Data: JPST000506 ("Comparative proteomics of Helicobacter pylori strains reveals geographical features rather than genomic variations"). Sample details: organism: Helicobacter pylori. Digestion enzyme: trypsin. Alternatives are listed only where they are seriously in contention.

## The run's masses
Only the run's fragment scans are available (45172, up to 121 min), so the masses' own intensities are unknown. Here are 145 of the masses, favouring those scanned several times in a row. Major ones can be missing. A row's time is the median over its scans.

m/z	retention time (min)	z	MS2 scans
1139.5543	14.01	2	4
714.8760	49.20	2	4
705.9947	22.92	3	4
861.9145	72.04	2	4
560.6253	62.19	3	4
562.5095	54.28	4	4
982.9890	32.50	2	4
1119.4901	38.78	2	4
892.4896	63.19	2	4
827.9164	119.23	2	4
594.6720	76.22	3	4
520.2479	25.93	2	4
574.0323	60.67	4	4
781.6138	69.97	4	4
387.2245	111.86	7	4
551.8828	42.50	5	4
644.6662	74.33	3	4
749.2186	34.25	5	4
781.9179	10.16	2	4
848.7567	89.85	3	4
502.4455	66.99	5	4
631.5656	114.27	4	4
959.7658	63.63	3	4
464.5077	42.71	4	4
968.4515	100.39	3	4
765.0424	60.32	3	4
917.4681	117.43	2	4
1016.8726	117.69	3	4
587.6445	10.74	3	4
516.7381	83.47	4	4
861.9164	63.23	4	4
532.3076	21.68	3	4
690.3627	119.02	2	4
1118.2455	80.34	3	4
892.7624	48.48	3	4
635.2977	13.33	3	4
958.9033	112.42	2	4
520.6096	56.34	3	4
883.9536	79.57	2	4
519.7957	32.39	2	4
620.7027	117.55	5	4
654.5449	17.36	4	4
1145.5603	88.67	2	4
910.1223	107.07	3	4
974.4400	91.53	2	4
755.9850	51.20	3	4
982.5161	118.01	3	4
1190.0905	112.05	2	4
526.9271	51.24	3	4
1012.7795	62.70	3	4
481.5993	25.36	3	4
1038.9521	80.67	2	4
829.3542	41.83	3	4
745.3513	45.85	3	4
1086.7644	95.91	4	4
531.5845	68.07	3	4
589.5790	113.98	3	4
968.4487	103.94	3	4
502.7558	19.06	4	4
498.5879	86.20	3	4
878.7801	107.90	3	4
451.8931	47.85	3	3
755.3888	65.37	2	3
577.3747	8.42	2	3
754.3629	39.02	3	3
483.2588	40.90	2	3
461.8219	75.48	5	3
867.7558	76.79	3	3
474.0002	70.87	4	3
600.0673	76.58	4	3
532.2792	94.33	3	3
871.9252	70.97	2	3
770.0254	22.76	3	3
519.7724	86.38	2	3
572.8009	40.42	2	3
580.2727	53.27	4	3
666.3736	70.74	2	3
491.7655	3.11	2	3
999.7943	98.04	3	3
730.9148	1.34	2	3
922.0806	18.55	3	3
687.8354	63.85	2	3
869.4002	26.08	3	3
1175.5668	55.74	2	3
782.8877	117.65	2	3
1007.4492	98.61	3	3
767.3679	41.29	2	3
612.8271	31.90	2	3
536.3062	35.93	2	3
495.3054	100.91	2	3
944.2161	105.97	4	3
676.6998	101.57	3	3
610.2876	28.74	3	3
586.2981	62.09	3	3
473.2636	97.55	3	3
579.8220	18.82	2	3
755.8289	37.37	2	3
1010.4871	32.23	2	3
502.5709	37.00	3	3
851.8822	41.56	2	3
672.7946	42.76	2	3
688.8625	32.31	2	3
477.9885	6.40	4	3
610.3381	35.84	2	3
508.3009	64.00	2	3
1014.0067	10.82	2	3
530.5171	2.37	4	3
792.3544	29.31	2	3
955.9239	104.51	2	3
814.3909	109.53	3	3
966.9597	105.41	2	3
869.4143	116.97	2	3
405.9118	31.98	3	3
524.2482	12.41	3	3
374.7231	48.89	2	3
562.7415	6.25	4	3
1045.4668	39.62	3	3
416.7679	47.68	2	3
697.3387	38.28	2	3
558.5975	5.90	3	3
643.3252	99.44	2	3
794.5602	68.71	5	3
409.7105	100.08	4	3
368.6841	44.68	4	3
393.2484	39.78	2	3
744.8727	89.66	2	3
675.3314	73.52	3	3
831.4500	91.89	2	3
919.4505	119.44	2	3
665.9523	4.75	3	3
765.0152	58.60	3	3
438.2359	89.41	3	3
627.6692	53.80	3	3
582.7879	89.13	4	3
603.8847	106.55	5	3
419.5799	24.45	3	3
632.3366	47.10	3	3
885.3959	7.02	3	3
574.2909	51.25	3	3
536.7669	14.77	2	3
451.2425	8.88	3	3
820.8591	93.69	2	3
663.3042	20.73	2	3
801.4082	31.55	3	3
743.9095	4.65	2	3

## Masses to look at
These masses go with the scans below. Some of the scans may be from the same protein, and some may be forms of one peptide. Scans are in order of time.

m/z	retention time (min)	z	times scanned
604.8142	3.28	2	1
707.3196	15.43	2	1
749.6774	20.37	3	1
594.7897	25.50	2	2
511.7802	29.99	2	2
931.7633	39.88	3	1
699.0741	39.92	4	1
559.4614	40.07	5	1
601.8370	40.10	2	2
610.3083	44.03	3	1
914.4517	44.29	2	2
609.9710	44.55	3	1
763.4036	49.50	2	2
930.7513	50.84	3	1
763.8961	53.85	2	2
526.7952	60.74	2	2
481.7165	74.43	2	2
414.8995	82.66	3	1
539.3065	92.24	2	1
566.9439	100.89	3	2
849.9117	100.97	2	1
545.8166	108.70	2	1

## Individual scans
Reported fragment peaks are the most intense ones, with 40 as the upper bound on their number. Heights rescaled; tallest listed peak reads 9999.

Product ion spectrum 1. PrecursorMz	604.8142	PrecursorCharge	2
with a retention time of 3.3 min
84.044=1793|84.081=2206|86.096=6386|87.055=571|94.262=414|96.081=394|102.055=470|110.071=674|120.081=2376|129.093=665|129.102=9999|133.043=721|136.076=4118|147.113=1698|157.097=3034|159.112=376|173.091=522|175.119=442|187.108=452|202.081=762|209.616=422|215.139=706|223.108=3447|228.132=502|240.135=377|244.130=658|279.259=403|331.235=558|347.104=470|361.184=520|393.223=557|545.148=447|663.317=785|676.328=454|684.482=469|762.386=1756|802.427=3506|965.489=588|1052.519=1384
Leading candidate: GVSYN[Deamidated]ENIALK (0.50) / GVSYNEN[Deamidated]IALK (0.45)
The site of the modification is ambiguous.
Protein: DUF5644 domain-containing protein (EGM89_06360, A0AB74KME9)
Annotation (top candidate):
imm(E-H2O): 84.044
imm(K-NH3): 84.081
imm(L/I): 86.096
imm(N): 87.055
imm(E): 102.055
a2: 129.102
imm(Y): 136.076
y1: 147.113
b2: 157.097
int. VS-CO: 159.112
int. VS: 187.108
int. NI: 228.132
b3: 244.130
y3: 331.235
y7: 802.427
y8: 965.489
y9: 1052.519

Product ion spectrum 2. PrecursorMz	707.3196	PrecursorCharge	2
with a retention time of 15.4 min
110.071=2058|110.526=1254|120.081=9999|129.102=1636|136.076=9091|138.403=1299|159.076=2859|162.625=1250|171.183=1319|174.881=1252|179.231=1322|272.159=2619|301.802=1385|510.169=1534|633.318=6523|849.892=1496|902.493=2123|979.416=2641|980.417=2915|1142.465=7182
Leading candidate: unidentified

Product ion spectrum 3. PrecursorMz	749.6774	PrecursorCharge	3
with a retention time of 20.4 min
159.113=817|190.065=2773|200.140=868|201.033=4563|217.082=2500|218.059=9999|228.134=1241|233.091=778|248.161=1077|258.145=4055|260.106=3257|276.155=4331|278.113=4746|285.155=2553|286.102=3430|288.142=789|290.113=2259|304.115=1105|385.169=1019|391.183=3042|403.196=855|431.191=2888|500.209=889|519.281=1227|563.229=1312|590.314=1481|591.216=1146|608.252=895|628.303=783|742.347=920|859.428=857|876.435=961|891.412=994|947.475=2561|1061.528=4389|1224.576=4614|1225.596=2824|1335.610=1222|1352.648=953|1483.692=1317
Leading candidate: GC[Carbamidomethyl]YNLGVMQYNAQGTAKDEK (0.99)
Protein: Beta-lactamase (hcpA, A5JG67)
Annotation:
a2: 190.065
int. AK: 200.140
b2: 218.059
int. NL: 228.134
y2-H2O: 258.145
int. MQ: 260.106
y2: 276.155
int. YN: 278.113
int. NLG: 285.155
y3: 391.183
y4: 519.281
y5: 590.314
b5-NH3: 591.216
b5: 608.252
y13²⁺: 742.347
y8-NH3: 859.428
y8: 876.435
y9: 947.475
y10: 1061.528
y11: 1224.576
y12-NH3: 1335.610
y12: 1352.648
y13: 1483.692

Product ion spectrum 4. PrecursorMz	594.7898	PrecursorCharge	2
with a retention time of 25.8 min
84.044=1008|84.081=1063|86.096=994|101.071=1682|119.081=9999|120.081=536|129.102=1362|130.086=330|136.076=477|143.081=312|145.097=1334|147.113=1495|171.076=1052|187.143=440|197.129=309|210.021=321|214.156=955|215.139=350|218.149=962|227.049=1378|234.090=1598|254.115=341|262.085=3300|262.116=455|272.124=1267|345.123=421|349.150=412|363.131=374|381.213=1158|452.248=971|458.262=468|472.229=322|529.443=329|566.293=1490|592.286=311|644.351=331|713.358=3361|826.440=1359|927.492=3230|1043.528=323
Leading candidate: TC[Carbamidomethyl]TLFNAYAK (0.99)
Protein: a variant or close relative of DUF5644 domain-containing protein (EGM89_06360, A0AB74KME9)
Annotation:
imm(K-NH3): 84.081
imm(L/I): 86.096
imm(F): 120.081
y1-H2O: 129.102
y1-NH3: 130.086
imm(Y): 136.076
y1: 147.113
int. TL-CO: 187.143
int. TL-H2O: 197.129
int. TL: 215.139
y2: 218.149
a2: 234.090
b2: 262.085
int. FN: 262.116
b3-H2O: 345.123
int. NAY: 349.150
b3: 363.131
y3: 381.213
y4: 452.248
y5: 566.293
y6: 713.358
y7: 826.440
y8: 927.492

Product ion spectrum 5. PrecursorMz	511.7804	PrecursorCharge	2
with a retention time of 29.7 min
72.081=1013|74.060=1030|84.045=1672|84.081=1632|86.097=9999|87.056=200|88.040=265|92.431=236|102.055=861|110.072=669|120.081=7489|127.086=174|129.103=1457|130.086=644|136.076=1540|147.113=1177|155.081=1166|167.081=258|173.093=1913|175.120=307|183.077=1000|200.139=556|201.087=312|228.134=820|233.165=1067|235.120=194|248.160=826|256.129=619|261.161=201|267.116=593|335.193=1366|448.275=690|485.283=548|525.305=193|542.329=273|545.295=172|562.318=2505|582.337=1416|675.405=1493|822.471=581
Leading candidate: EAFLNISTK (0.99)
Protein: a variant or close relative of SDR family oxidoreductase (F7209_08090, A0ABD6HJP2)
Annotation:
imm(T): 74.060
imm(E-H2O): 84.045
imm(K-NH3): 84.081
imm(L/I): 86.097
imm(N): 87.056
a1: 102.055
imm(F): 120.081
y1-H2O: 129.103
y1-NH3: 130.086
y1: 147.113
a2: 173.093
b2-H2O: 183.077
int. LN-CO: 200.139
b2: 201.087
int. LN: 228.134
int. FL-CO: 233.165
y2: 248.160
int. FL: 261.161
y3: 335.193
y4: 448.275
y5-NH3: 545.295
y5: 562.318
y6: 675.405
y7: 822.471

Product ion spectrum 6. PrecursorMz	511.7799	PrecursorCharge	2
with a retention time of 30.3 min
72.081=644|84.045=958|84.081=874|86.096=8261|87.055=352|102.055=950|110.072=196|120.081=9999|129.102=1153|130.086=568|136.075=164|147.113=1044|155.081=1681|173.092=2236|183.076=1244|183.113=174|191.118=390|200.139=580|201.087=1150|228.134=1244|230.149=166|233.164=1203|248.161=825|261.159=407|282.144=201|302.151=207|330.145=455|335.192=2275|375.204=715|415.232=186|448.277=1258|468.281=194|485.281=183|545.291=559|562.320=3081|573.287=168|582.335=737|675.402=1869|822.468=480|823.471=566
Same precursor as scan 5. The peaks in common include scan 5's b2, y1, y2, y3, y4, y5, y6 and y7.
Leading candidate: EAFLNISTK (0.99)
Protein: a variant or close relative of SDR family oxidoreductase (F7209_08090, A0ABD6HJP2)
Annotation:
imm(E-H2O): 84.045
imm(K-NH3): 84.081
imm(L/I): 86.096
imm(N): 87.055
a1: 102.055
imm(F): 120.081
y1-H2O: 129.102
y1-NH3: 130.086
y1: 147.113
a2: 173.092
b2-H2O: 183.076
int. LN-CO: 200.139
b2: 201.087
int. LN: 228.134
y2-H2O: 230.149
int. FL-CO: 233.164
y2: 248.161
int. FL: 261.159
b3-H2O: 330.145
y3: 335.192
int. FLN: 375.204
y4: 448.277
y5-NH3: 545.291
y5: 562.320
y6: 675.402
y7: 822.468

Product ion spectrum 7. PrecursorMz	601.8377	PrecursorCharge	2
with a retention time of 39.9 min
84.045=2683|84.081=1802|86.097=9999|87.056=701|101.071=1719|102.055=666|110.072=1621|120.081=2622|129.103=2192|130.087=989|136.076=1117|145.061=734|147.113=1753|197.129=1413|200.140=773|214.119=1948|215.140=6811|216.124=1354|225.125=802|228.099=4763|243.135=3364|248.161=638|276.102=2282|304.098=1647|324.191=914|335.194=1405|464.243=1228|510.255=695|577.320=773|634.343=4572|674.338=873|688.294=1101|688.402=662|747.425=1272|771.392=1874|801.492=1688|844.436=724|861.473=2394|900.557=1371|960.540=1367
Leading candidate: ELVNLGIESTK (0.99)
Protein: Beta-lactamase (hcpA, A5JG67)
Annotation:
imm(E-H2O): 84.045
imm(K-NH3): 84.081
imm(L/I): 86.097
imm(N): 87.056
a1: 102.055
y1-H2O: 129.103
y1-NH3: 130.087
y1: 147.113
int. VN: 214.119
a2: 215.140
b2-H2O: 225.125
b2: 243.135
y2: 248.161
b3-H2O: 324.191
y3: 335.194
y5: 577.320
y6: 634.343
y7: 747.425
y8-NH3: 844.436
y8: 861.473
y9: 960.540

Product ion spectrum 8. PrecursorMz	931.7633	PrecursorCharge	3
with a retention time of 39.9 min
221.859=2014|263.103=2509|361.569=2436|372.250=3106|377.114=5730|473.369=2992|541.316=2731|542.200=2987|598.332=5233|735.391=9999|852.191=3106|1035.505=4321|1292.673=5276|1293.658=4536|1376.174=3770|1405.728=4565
Leading candidate: SC[Carbamidomethyl]ELNHAEGC[Carbamidomethyl]MVLGSLYHHGVGTHK (0.90)
Protein: Beta-lactamase (hcpA, A5JG67)
Annotation:
b3: 377.114
y5: 541.316
y6: 598.332
y7: 735.391
y9: 1035.505
y12: 1292.673
y13: 1405.728

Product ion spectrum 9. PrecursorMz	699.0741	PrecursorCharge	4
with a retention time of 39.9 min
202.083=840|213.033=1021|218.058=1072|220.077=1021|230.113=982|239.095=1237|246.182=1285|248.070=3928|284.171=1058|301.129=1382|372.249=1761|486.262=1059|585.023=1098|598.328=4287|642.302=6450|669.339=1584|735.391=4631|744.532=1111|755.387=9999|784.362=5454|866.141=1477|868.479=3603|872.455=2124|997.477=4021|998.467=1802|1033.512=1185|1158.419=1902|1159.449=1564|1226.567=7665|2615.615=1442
Leading candidate: SC[Carbamidomethyl]ELNHAEGC[Carbamidomethyl]MVLGSLYHHGVGTHK (0.90)
Protein: Beta-lactamase (hcpA, A5JG67)
Annotation:
a2: 220.077
b2: 248.070
y2: 284.171
y6: 598.328
y7: 735.391
y8: 872.455
b10: 1158.419
Probably co-isolated: HYQVNIITQNVDDLHER (3+, m/z 698.69): b2 301.129, b5 642.302, b6 755.387, y6 784.362, y10 1226.567

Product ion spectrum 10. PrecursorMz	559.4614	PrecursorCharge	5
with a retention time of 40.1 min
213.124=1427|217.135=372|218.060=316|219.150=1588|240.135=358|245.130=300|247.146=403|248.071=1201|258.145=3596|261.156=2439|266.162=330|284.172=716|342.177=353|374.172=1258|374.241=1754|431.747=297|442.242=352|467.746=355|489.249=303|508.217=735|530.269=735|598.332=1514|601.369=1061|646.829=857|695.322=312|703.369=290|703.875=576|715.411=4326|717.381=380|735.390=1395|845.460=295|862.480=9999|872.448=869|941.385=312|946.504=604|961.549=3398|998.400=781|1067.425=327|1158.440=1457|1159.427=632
Same neutral mass as scan 9, in a different charge state and at about the same time. Recurring here: that scan's b2, b10, y2, y6, y7 and y8.
Leading candidate: SC[Carbamidomethyl]ELNHAEGC[Carbamidomethyl]MVLGSLYHHGVGTHK (0.90)
Protein: Beta-lactamase (hcpA, A5JG67)
Annotation:
int. LGS-H2O: 240.135
b2: 248.071
int. LGS: 258.145
y2-H2O: 266.162
y2: 284.172
y4: 442.242
y6: 598.332
y12²⁺: 646.829
y13²⁺: 703.369
y7-H2O: 717.381
y7: 735.390
y8: 872.448
b8: 941.385
b9: 998.400
b10: 1158.440

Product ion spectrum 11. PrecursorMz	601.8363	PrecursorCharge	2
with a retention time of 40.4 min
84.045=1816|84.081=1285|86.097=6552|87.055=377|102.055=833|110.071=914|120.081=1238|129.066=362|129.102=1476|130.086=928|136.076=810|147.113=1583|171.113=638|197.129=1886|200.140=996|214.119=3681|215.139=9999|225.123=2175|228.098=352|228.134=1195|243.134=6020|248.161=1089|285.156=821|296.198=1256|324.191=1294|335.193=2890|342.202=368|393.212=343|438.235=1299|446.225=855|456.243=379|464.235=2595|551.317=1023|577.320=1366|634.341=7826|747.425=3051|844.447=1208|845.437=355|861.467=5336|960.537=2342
The same precursor as scan 7. Recurring here: scan 7's y1, y2, y3, y5, y6, y7, y8 and y9.
Leading candidate: ELVNLGIESTK (0.99)
Protein: Beta-lactamase (hcpA, A5JG67)
Annotation:
imm(E-H2O): 84.045
imm(K-NH3): 84.081
imm(L/I): 86.097
imm(N): 87.055
a1: 102.055
y1-H2O: 129.102
y1-NH3: 130.086
y1: 147.113
int. LG: 171.113
int. NL-CO: 200.140
int. VN: 214.119
a2: 215.139
b2-H2O: 225.123
int. NL: 228.134
b2: 243.134
y2: 248.161
int. NLG: 285.156
b3-H2O: 324.191
y3: 335.193
b3: 342.202
b4-H2O: 438.235
y4-H2O: 446.225
b4: 456.243
y4: 464.235
b5-H2O: 551.317
y5: 577.320
y6: 634.341
y7: 747.425
y8-NH3: 844.447
y8: 861.467
y9: 960.537

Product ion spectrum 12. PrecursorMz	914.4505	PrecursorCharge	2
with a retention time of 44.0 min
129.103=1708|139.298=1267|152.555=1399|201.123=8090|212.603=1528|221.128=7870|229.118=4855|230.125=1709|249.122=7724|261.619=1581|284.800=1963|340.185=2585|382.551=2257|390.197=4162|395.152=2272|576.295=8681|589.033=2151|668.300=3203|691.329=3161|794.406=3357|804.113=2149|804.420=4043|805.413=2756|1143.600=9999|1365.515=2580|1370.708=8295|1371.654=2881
Leading candidate: EVLDNNPEIIDSVNEK (0.90)
Protein: DUF5644 domain-containing protein (EGM89_06360, A0AB74KME9)
Annotation:
y1-H2O: 129.103
a2: 201.123
b2: 229.118
int. PEI: 340.185
y3: 390.197
y5: 576.295
b6-NH3: 668.300
y6: 691.329
y7: 804.420
y10: 1143.600
y12: 1371.654

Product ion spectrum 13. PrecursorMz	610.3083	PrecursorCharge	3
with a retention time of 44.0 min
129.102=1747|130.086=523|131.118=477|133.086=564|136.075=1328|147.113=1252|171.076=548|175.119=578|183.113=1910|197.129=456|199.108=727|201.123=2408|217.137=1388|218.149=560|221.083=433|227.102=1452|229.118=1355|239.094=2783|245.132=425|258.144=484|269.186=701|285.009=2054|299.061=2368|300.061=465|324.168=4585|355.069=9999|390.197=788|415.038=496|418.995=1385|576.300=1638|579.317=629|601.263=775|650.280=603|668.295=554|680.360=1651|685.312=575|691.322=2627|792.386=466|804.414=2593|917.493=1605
Leading candidate: EVLDNNPEIIDSVNEK picked at isotope +1 (0.90)
Protein: DUF5644 domain-containing protein (EGM89_06360, A0AB74KME9)
Annotation:
y1-H2O: 129.102
y1-NH3: 130.086
y1: 147.113
a2: 201.123
b2: 229.118
y2-H2O: 258.144
y3: 390.197
y5: 576.300
b6-NH3: 668.295
b6: 685.312
y6: 691.322
y7: 804.414
y8: 917.493

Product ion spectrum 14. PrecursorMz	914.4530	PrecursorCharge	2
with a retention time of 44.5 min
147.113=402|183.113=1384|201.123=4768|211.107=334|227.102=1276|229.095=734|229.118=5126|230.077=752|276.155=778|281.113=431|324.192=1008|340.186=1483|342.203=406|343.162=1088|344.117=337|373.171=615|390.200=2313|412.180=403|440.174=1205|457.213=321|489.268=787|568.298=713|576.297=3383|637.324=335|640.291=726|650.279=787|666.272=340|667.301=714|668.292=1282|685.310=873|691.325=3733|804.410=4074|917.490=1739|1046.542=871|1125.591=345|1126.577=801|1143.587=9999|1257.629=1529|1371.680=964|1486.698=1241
Same precursor as scan 12. Shared peaks include that scan's b2, y3, y5, y6, y7, y10 and y12.
Leading candidate: EVLDNNPEIIDSVNEK (0.99)
Protein: DUF5644 domain-containing protein (EGM89_06360, A0AB74KME9)
Annotation:
y1: 147.113
a2: 201.123
b2-H2O: 211.107
int. PE: 227.102
int. NN: 229.095
b2: 229.118
int. DN: 230.077
y2: 276.155
b3-H2O: 324.192
int. PEI: 340.186
b3: 342.203
int. LDN: 343.162
int. DNN: 344.117
y3-NH3: 373.171
y3: 390.200
y4: 489.268
int. PEIID: 568.298
y5: 576.297
b6-H2O: 667.301
b6-NH3: 668.292
b6: 685.310
y6: 691.325
y7: 804.410
y8: 917.490
y9: 1046.542
y10: 1143.587
y11: 1257.629
y12: 1371.680
y13: 1486.698

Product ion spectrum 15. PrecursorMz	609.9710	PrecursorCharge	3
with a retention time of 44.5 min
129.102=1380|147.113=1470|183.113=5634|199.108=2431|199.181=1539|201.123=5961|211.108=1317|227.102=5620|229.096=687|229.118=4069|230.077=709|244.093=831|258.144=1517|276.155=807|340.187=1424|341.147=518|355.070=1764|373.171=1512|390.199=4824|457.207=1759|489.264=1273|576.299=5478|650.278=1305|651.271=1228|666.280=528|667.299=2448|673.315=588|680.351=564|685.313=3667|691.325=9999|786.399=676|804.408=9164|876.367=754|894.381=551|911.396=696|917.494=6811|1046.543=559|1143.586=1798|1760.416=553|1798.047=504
Same neutral mass as scan 14, at another charge and at about the same time. The peaks in common include that scan's y3, y4, y5, y6, y7, y8, y9 and y10.
Leading candidate: EVLDNNPEIIDSVNEK (0.99)
Protein: DUF5644 domain-containing protein (EGM89_06360, A0AB74KME9)
Annotation:
y1-H2O: 129.102
y1: 147.113
int. PE-CO: 199.108
a2: 201.123
b2-H2O: 211.108
int. PE: 227.102
b2: 229.118
int. DN: 230.077
int. NE: 244.093
y2-H2O: 258.144
y2: 276.155
int. PEI: 340.187
int. NPE: 341.147
y3-NH3: 373.171
y3: 390.199
int. LDNN: 457.207
y4: 489.264
y5: 576.299
b6-H2O: 667.299
y6-H2O: 673.315
b6: 685.313
y6: 691.325
y7-H2O: 786.399
y7: 804.408
b8-NH3: 894.381
y8: 917.494
y9: 1046.543
y10: 1143.586

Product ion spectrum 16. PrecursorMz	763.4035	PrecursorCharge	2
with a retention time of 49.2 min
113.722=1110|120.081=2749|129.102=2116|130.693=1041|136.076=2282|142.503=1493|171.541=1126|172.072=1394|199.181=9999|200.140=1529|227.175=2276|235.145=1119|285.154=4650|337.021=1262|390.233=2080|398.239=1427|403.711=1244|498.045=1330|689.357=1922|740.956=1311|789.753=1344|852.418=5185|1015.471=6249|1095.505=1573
Leading candidate: LLGNLYYNGQGVSK (0.90)
Protein: Beta-lactamase (hcpA, A5JG67)
Annotation:
y1-H2O: 129.102
imm(Y): 136.076
int. GN: 172.072
a2: 199.181
b2: 227.175
int. LGN: 285.154
y4: 390.233
b4: 398.239
y7: 689.357
y8: 852.418

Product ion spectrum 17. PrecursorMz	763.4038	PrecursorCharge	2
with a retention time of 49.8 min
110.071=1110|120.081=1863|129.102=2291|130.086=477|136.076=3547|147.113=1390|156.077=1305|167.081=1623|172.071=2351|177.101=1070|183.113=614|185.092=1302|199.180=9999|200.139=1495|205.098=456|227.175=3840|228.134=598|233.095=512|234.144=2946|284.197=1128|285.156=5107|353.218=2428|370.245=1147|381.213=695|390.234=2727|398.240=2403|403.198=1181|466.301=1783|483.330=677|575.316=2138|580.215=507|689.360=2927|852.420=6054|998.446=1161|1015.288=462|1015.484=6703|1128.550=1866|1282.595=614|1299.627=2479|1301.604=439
Same precursor as scan 16. The peaks in common include that scan's b2, b4, y4, y7 and y8.
Leading candidate: LLGNLYYNGQGVSK (0.99)
Protein: Beta-lactamase (hcpA, A5JG67)
Annotation:
y1-H2O: 129.102
y1-NH3: 130.086
imm(Y): 136.076
y1: 147.113
int. GN: 172.071
a2: 199.180
int. NL-CO: 200.139
b2: 227.175
int. NL: 228.134
y2: 234.144
b3: 284.197
int. LGN: 285.156
a4: 370.245
b4-NH3: 381.213
y4: 390.234
b4: 398.240
y6: 575.316
y7: 689.360
y8: 852.420
y9: 1015.484
y12-NH3: 1282.595
y12: 1299.627

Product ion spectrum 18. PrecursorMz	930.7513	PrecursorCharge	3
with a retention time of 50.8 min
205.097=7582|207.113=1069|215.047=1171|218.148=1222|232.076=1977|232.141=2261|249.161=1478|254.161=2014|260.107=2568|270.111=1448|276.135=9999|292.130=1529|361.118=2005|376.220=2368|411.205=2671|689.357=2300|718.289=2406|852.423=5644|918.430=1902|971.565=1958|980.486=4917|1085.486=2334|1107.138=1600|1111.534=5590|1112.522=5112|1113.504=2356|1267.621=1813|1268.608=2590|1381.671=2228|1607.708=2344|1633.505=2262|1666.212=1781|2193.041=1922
Leading candidate: AC[Carbamidomethyl]ELNDGRGC[Carbamidomethyl]YNLGVMQYNAQGTAK (0.90)
Protein: Beta-lactamase (hcpA, A5JG67)
Annotation:
y2: 218.148
b2: 232.076
b3: 361.118
y4: 376.220
y7: 689.357
y8: 852.423
y9: 980.486
y10: 1111.534
y12: 1267.621

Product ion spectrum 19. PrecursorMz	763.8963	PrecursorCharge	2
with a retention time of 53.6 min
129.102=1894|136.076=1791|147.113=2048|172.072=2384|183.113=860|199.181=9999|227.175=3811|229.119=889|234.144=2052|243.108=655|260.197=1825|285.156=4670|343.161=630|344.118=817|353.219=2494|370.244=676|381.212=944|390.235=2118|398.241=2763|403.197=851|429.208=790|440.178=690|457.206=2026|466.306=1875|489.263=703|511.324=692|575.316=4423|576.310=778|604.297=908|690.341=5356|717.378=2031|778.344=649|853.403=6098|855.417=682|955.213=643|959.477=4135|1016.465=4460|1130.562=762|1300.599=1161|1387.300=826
Compared with scan 17, this peptide measures about 0.98 Da heavier. Recurring here: scan 17's b2, b4, y1, y2, y4 and y6. Shifted by that mass: that scan's y7 to 690.341, y8 to 853.403, y9 to 1016.465.
Leading candidate: LLGNLYYN[Deamidated]GQGVSK (0.99)
Protein: Beta-lactamase (hcpA, A5JG67)
Annotation:
y1-H2O: 129.102
imm(Y): 136.076
y1: 147.113
int. GN: 172.072
a2: 199.181
b2: 227.175
y2: 234.144
int. GQG: 243.108
int. LGN: 285.156
a4: 370.244
b4-NH3: 381.212
y4: 390.235
b4: 398.241
b5: 511.324
y6: 575.316
y7: 690.341
y8: 853.403
y9: 1016.465

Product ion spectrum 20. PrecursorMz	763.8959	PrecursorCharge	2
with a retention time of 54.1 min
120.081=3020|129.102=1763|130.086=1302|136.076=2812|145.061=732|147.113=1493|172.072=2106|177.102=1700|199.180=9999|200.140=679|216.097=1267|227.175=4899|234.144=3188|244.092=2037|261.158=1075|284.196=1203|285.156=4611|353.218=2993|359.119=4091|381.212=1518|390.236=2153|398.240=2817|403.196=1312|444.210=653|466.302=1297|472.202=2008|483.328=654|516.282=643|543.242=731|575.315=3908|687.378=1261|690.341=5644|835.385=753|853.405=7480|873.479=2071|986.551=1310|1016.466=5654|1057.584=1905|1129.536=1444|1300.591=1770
The same precursor as scan 19. Shared peaks include that scan's b4, y1, y2, y4, y6, y7, y8 and y9.
Leading candidate: LLGNLYYN[Deamidated]GQGVSK (0.99)
Protein: Beta-lactamase (hcpA, A5JG67)
Annotation:
y1-H2O: 129.102
y1-NH3: 130.086
imm(Y): 136.076
y1: 147.113
int. GN: 172.072
a2: 199.180
b2: 227.175
y2: 234.144
b3: 284.196
int. LGN: 285.156
b4-NH3: 381.212
y4: 390.236
b4: 398.240
y6: 575.315
y7: 690.341
y8-H2O: 835.385
y8: 853.405
y9: 1016.466

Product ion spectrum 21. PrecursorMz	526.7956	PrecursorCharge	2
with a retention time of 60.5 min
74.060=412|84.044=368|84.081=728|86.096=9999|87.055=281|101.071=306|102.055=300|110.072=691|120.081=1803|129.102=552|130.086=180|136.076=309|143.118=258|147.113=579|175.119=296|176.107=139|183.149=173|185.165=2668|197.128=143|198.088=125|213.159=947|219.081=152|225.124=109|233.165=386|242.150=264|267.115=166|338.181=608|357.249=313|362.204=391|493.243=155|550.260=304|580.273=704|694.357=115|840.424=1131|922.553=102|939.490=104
Leading candidate: IVFLSMSQK (0.85)
Protein: SDR family oxidoreductase (F7209_08090, A0ABD6HJP2)
Annotation:
imm(Q-NH3): 84.044
imm(K-NH3): 84.081
imm(L/I): 86.096
imm(Q): 101.071
imm(F): 120.081
y1-H2O: 129.102
y1-NH3: 130.086
y1: 147.113
a2: 185.165
b2: 213.159
int. SM: 219.081
y6-H2O²⁺: 338.181
y3: 362.204
y4: 493.243
y5: 580.273
y7: 840.424
y8: 939.490

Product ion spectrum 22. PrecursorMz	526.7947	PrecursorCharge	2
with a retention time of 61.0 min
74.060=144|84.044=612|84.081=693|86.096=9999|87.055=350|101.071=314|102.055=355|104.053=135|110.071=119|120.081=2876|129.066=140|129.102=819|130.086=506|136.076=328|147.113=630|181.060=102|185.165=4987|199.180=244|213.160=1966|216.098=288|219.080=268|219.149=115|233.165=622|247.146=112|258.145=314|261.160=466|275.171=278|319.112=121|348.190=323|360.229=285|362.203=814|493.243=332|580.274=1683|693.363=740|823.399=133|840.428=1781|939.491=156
The same precursor as scan 21. Recurring here: that scan's b2, y1, y3, y4, y5, y7 and y8.
Leading candidate: IVFLSMSQK (0.98)
Protein: SDR family oxidoreductase (F7209_08090, A0ABD6HJP2)
Annotation:
imm(Q-NH3): 84.044
imm(K-NH3): 84.081
imm(L/I): 86.096
imm(Q): 101.071
imm(M): 104.053
imm(F): 120.081
y1-H2O: 129.102
y1-NH3: 130.086
y1: 147.113
a2: 185.165
b2: 213.160
int. SQ: 216.098
int. SM: 219.080
int. VF-CO: 219.149
int. FL-CO: 233.165
int. VF: 247.146
y2-NH3: 258.145
int. FL: 261.160
y2: 275.171
int. FLS: 348.190
b3: 360.229
y3: 362.203
y4: 493.243
y5: 580.274
y6: 693.363
y7-NH3: 823.399
y7: 840.428
y8: 939.491

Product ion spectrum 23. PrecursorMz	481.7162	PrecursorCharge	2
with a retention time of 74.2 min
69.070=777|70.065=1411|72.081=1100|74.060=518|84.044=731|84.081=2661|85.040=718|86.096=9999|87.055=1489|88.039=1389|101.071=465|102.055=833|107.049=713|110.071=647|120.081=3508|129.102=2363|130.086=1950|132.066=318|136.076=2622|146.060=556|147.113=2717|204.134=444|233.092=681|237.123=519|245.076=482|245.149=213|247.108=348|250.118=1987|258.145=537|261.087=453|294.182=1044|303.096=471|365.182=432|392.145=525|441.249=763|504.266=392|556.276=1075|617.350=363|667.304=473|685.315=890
Leading candidate: NYEDFFK (0.99)
Protein: DUF5644 domain-containing protein (EGM89_06360, A0AB74KME9)
Annotation:
imm(E-H2O): 84.044
imm(K-NH3): 84.081
a1: 87.055
imm(D): 88.039
imm(E): 102.055
imm(F): 120.081
y1-H2O: 129.102
y1-NH3: 130.086
imm(Y): 136.076
y1: 147.113
a2: 250.118
b2-NH3: 261.087
y2: 294.182
int. EDF: 392.145
y3: 441.249
y4: 556.276
y5-H2O: 667.304
y5: 685.315

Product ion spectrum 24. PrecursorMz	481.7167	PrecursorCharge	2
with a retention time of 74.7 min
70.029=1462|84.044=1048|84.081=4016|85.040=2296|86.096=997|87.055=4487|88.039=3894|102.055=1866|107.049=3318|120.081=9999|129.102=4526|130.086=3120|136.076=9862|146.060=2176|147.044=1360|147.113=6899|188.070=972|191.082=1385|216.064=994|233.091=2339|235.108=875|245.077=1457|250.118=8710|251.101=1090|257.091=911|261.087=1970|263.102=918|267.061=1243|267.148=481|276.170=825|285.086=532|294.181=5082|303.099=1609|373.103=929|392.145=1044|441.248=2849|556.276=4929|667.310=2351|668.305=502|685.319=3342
The same precursor as scan 23. Shared peaks include that scan's y1, y2, y3, y4 and y5.
Leading candidate: NYEDFFK (0.99)
Protein: DUF5644 domain-containing protein (EGM89_06360, A0AB74KME9)
Annotation:
imm(E-H2O): 84.044
imm(K-NH3): 84.081
a1: 87.055
imm(D): 88.039
imm(E): 102.055
imm(F): 120.081
y1-H2O: 129.102
y1-NH3: 130.086
imm(Y): 136.076
y1: 147.113
int. DF-CO: 235.108
int. ED: 245.077
a2: 250.118
b2-NH3: 261.087
int. DF: 263.102
y2-H2O: 276.170
y2: 294.181
int. EDF: 392.145
y3: 441.248
y4: 556.276
y5-H2O: 667.310
y5: 685.319

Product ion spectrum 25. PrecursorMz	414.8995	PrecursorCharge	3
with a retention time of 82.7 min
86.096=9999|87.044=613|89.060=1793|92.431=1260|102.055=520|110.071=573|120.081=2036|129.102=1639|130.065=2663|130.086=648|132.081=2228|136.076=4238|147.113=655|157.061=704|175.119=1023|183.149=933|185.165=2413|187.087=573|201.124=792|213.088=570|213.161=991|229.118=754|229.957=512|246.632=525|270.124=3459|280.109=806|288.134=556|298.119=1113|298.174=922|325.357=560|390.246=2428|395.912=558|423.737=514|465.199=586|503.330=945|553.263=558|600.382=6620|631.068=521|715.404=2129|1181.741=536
Leading candidate: EWVLDPLSKR (0.99)
Protein: DUF5644 domain-containing protein (EGM89_06360, A0AB74KME9)
Annotation:
imm(L/I): 86.096
a1: 102.055
y1: 175.119
int. VL-CO: 185.165
int. LS: 201.124
int. DP: 213.088
int. VL: 213.161
int. LD: 229.118
a2: 288.134
b2-H2O: 298.119
int. PLS: 298.174
y3: 390.246
y4: 503.330
y5: 600.382
y6: 715.404

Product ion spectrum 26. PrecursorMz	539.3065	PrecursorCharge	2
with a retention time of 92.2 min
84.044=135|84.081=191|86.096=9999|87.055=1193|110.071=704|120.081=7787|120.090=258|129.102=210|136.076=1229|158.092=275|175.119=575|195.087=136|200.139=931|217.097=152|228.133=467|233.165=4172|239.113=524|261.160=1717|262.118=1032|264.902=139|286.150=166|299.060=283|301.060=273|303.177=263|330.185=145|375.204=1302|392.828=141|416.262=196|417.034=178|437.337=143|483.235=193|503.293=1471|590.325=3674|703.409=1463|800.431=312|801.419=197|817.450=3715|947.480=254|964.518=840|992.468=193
Leading candidate: IFNLSSIAGR (0.99)
Protein: SDR family oxidoreductase (F7209_08090, A0ABD6HJP2)
Annotation:
imm(L/I): 86.096
imm(N): 87.055
imm(F): 120.081
y1-NH3: 158.092
y1: 175.119
int. NL-CO: 200.139
int. NL: 228.133
a2: 233.165
b2: 261.160
int. FN: 262.118
y3-NH3: 286.150
y3: 303.177
b3: 375.204
y4: 416.262
y5: 503.293
y6: 590.325
y7: 703.409
y8-NH3: 800.431
y8: 817.450
y9: 964.518

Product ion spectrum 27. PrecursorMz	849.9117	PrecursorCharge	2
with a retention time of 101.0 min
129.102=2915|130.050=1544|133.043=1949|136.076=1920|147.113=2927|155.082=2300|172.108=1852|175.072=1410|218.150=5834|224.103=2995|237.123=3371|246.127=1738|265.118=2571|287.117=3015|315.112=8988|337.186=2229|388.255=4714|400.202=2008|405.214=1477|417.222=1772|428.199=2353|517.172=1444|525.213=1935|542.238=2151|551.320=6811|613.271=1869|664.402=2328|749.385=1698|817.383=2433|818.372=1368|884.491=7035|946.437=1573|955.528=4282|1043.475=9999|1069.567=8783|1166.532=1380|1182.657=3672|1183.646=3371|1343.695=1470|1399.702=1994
Leading candidate: DSPGC[Carbamidomethyl]INAGYIYGIAK (0.99)
Protein: Beta-lactamase (hcpA, A5JG67)
Annotation:
y1-H2O: 129.102
imm(C(cam)): 133.043
imm(Y): 136.076
y1: 147.113
int. PG: 155.082
a2: 175.072
y2: 218.150
int. PGC[Carbamidomethyl]: 315.112
y4: 388.255
int. AGYI: 405.214
int. PGC[Carbamidomethyl]I: 428.199
b5: 517.172
int. PGC[Carbamidomethyl]IN: 542.238
y5: 551.320
y6: 664.402
y8: 884.491
y9: 955.528
y10: 1069.567
y11: 1182.657
y13: 1399.702

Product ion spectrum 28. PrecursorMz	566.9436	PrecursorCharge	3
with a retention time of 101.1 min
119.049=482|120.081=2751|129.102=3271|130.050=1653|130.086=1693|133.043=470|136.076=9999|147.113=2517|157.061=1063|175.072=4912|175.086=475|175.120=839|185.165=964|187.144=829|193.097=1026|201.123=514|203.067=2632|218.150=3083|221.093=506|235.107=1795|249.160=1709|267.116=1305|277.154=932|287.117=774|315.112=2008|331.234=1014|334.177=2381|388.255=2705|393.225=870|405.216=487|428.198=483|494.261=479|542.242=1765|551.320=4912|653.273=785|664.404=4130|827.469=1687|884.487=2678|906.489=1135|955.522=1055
The same neutral mass as scan 27, at another charge and at about the same time. Shared peaks include scan 27's y1, y2, y4, y5, y6, y8 and y9.
Leading candidate: DSPGC[Carbamidomethyl]INAGYIYGIAK (0.99)
Protein: Beta-lactamase (hcpA, A5JG67)
Annotation:
y1-H2O: 129.102
y1-NH3: 130.086
imm(C(cam)): 133.043
imm(Y): 136.076
y1: 147.113
a2: 175.072
int. GY-CO: 193.097
y2-NH3: 201.123
b2: 203.067
y2: 218.150
int. GY: 221.093
int. YI-CO: 249.160
int. YI: 277.154
int. PGC[Carbamidomethyl]: 315.112
y3: 331.234
int. GYI: 334.177
y4: 388.255
int. AGYI: 405.216
int. PGC[Carbamidomethyl]I: 428.198
int. PGC[Carbamidomethyl]IN: 542.242
y5: 551.320
y6: 664.404
y7: 827.469
y8: 884.487
y9: 955.522

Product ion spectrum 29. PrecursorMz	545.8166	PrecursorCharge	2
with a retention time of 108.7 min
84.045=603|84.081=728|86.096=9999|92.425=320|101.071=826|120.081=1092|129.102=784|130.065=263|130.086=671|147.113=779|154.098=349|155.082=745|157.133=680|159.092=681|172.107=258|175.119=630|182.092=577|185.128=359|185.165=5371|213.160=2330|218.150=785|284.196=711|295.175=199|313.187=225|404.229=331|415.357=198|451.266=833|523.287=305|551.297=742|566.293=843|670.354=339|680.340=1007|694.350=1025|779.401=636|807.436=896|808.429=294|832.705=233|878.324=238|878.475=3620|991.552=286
Leading candidate: VIALQDYLR (0.99)
Protein: Ribonuclease 3 (rnc, A0ABD7CD10)
Annotation:
imm(Q-NH3): 84.045
imm(L/I): 86.096
imm(Q): 101.071
int. IA-CO: 157.133
y1: 175.119
int. IA: 185.128
a2: 185.165
b2: 213.160
b3: 284.196
y3: 451.266
y4: 566.293
y5: 694.350
y6: 807.436
y7: 878.475
y8: 991.552
Probably co-isolated: QALVEFWAK (2+, m/z 546.30): y1 147.113, y2 218.150, b3 313.187, y3 404.229, y4 551.297, y5 680.340

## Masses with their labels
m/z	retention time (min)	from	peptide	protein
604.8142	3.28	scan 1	GVSYN[Deamidated]ENIALK (site uncertain)	DUF5644 domain-containing protein (A0AB74KME9)
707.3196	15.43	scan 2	unknown	-
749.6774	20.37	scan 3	GC[Carbamidomethyl]YNLGVMQYNAQGTAKDEK	hcpA
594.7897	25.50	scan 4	TC[Carbamidomethyl]TLFNAYAK	a variant or close relative of DUF5644 domain-containing protein (A0AB74KME9)
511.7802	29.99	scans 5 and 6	EAFLNISTK	a variant or close relative of SDR family oxidoreductase (A0ABD6HJP2)
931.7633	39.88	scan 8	SC[Carbamidomethyl]ELNHAEGC[Carbamidomethyl]MVLGSLYHHGVGTHK	hcpA
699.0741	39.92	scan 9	SC[Carbamidomethyl]ELNHAEGC[Carbamidomethyl]MVLGSLYHHGVGTHK	hcpA
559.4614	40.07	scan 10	SC[Carbamidomethyl]ELNHAEGC[Carbamidomethyl]MVLGSLYHHGVGTHK	hcpA
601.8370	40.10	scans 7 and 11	ELVNLGIESTK	hcpA
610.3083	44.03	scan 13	EVLDNNPEIIDSVNEK picked at isotope +1	DUF5644 domain-containing protein (A0AB74KME9)
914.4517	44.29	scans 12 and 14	EVLDNNPEIIDSVNEK	DUF5644 domain-containing protein (A0AB74KME9)
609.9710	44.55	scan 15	EVLDNNPEIIDSVNEK	DUF5644 domain-containing protein (A0AB74KME9)
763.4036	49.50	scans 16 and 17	LLGNLYYNGQGVSK	hcpA
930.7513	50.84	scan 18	AC[Carbamidomethyl]ELNDGRGC[Carbamidomethyl]YNLGVMQYNAQGTAK	hcpA
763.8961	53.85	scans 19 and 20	LLGNLYYN[Deamidated]GQGVSK	hcpA
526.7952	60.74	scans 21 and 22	IVFLSMSQK	SDR family oxidoreductase (A0ABD6HJP2)
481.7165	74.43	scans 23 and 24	NYEDFFK	DUF5644 domain-containing protein (A0AB74KME9)
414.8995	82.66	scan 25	EWVLDPLSKR	DUF5644 domain-containing protein (A0AB74KME9)
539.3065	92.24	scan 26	IFNLSSIAGR	SDR family oxidoreductase (A0ABD6HJP2)
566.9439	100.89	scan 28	DSPGC[Carbamidomethyl]INAGYIYGIAK	hcpA
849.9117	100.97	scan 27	DSPGC[Carbamidomethyl]INAGYIYGIAK	hcpA
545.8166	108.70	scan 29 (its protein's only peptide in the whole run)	VIALQDYLR	rnc (rests on one peptide)

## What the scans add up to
- Scans 1, 4, 12, 13, 14, 15, 23, 24 and 25: 5 peptides of DUF5644 domain-containing protein (EGM89_06360, A0AB74KME9) or of its close relatives.
- Scans 3, 7, 8, 9, 10, 11, 16, 17, 18, 19, 20, 27 and 28: 6 peptides of Beta-lactamase (hcpA, A5JG67). These scans cover residues 31-41, 102-115, 127-151, 168-183 and 195-222 of its 250 residues.
- Scans 5, 6, 21, 22 and 26: 3 peptides of SDR family oxidoreductase (F7209_08090, A0ABD6HJP2) or of its close relatives.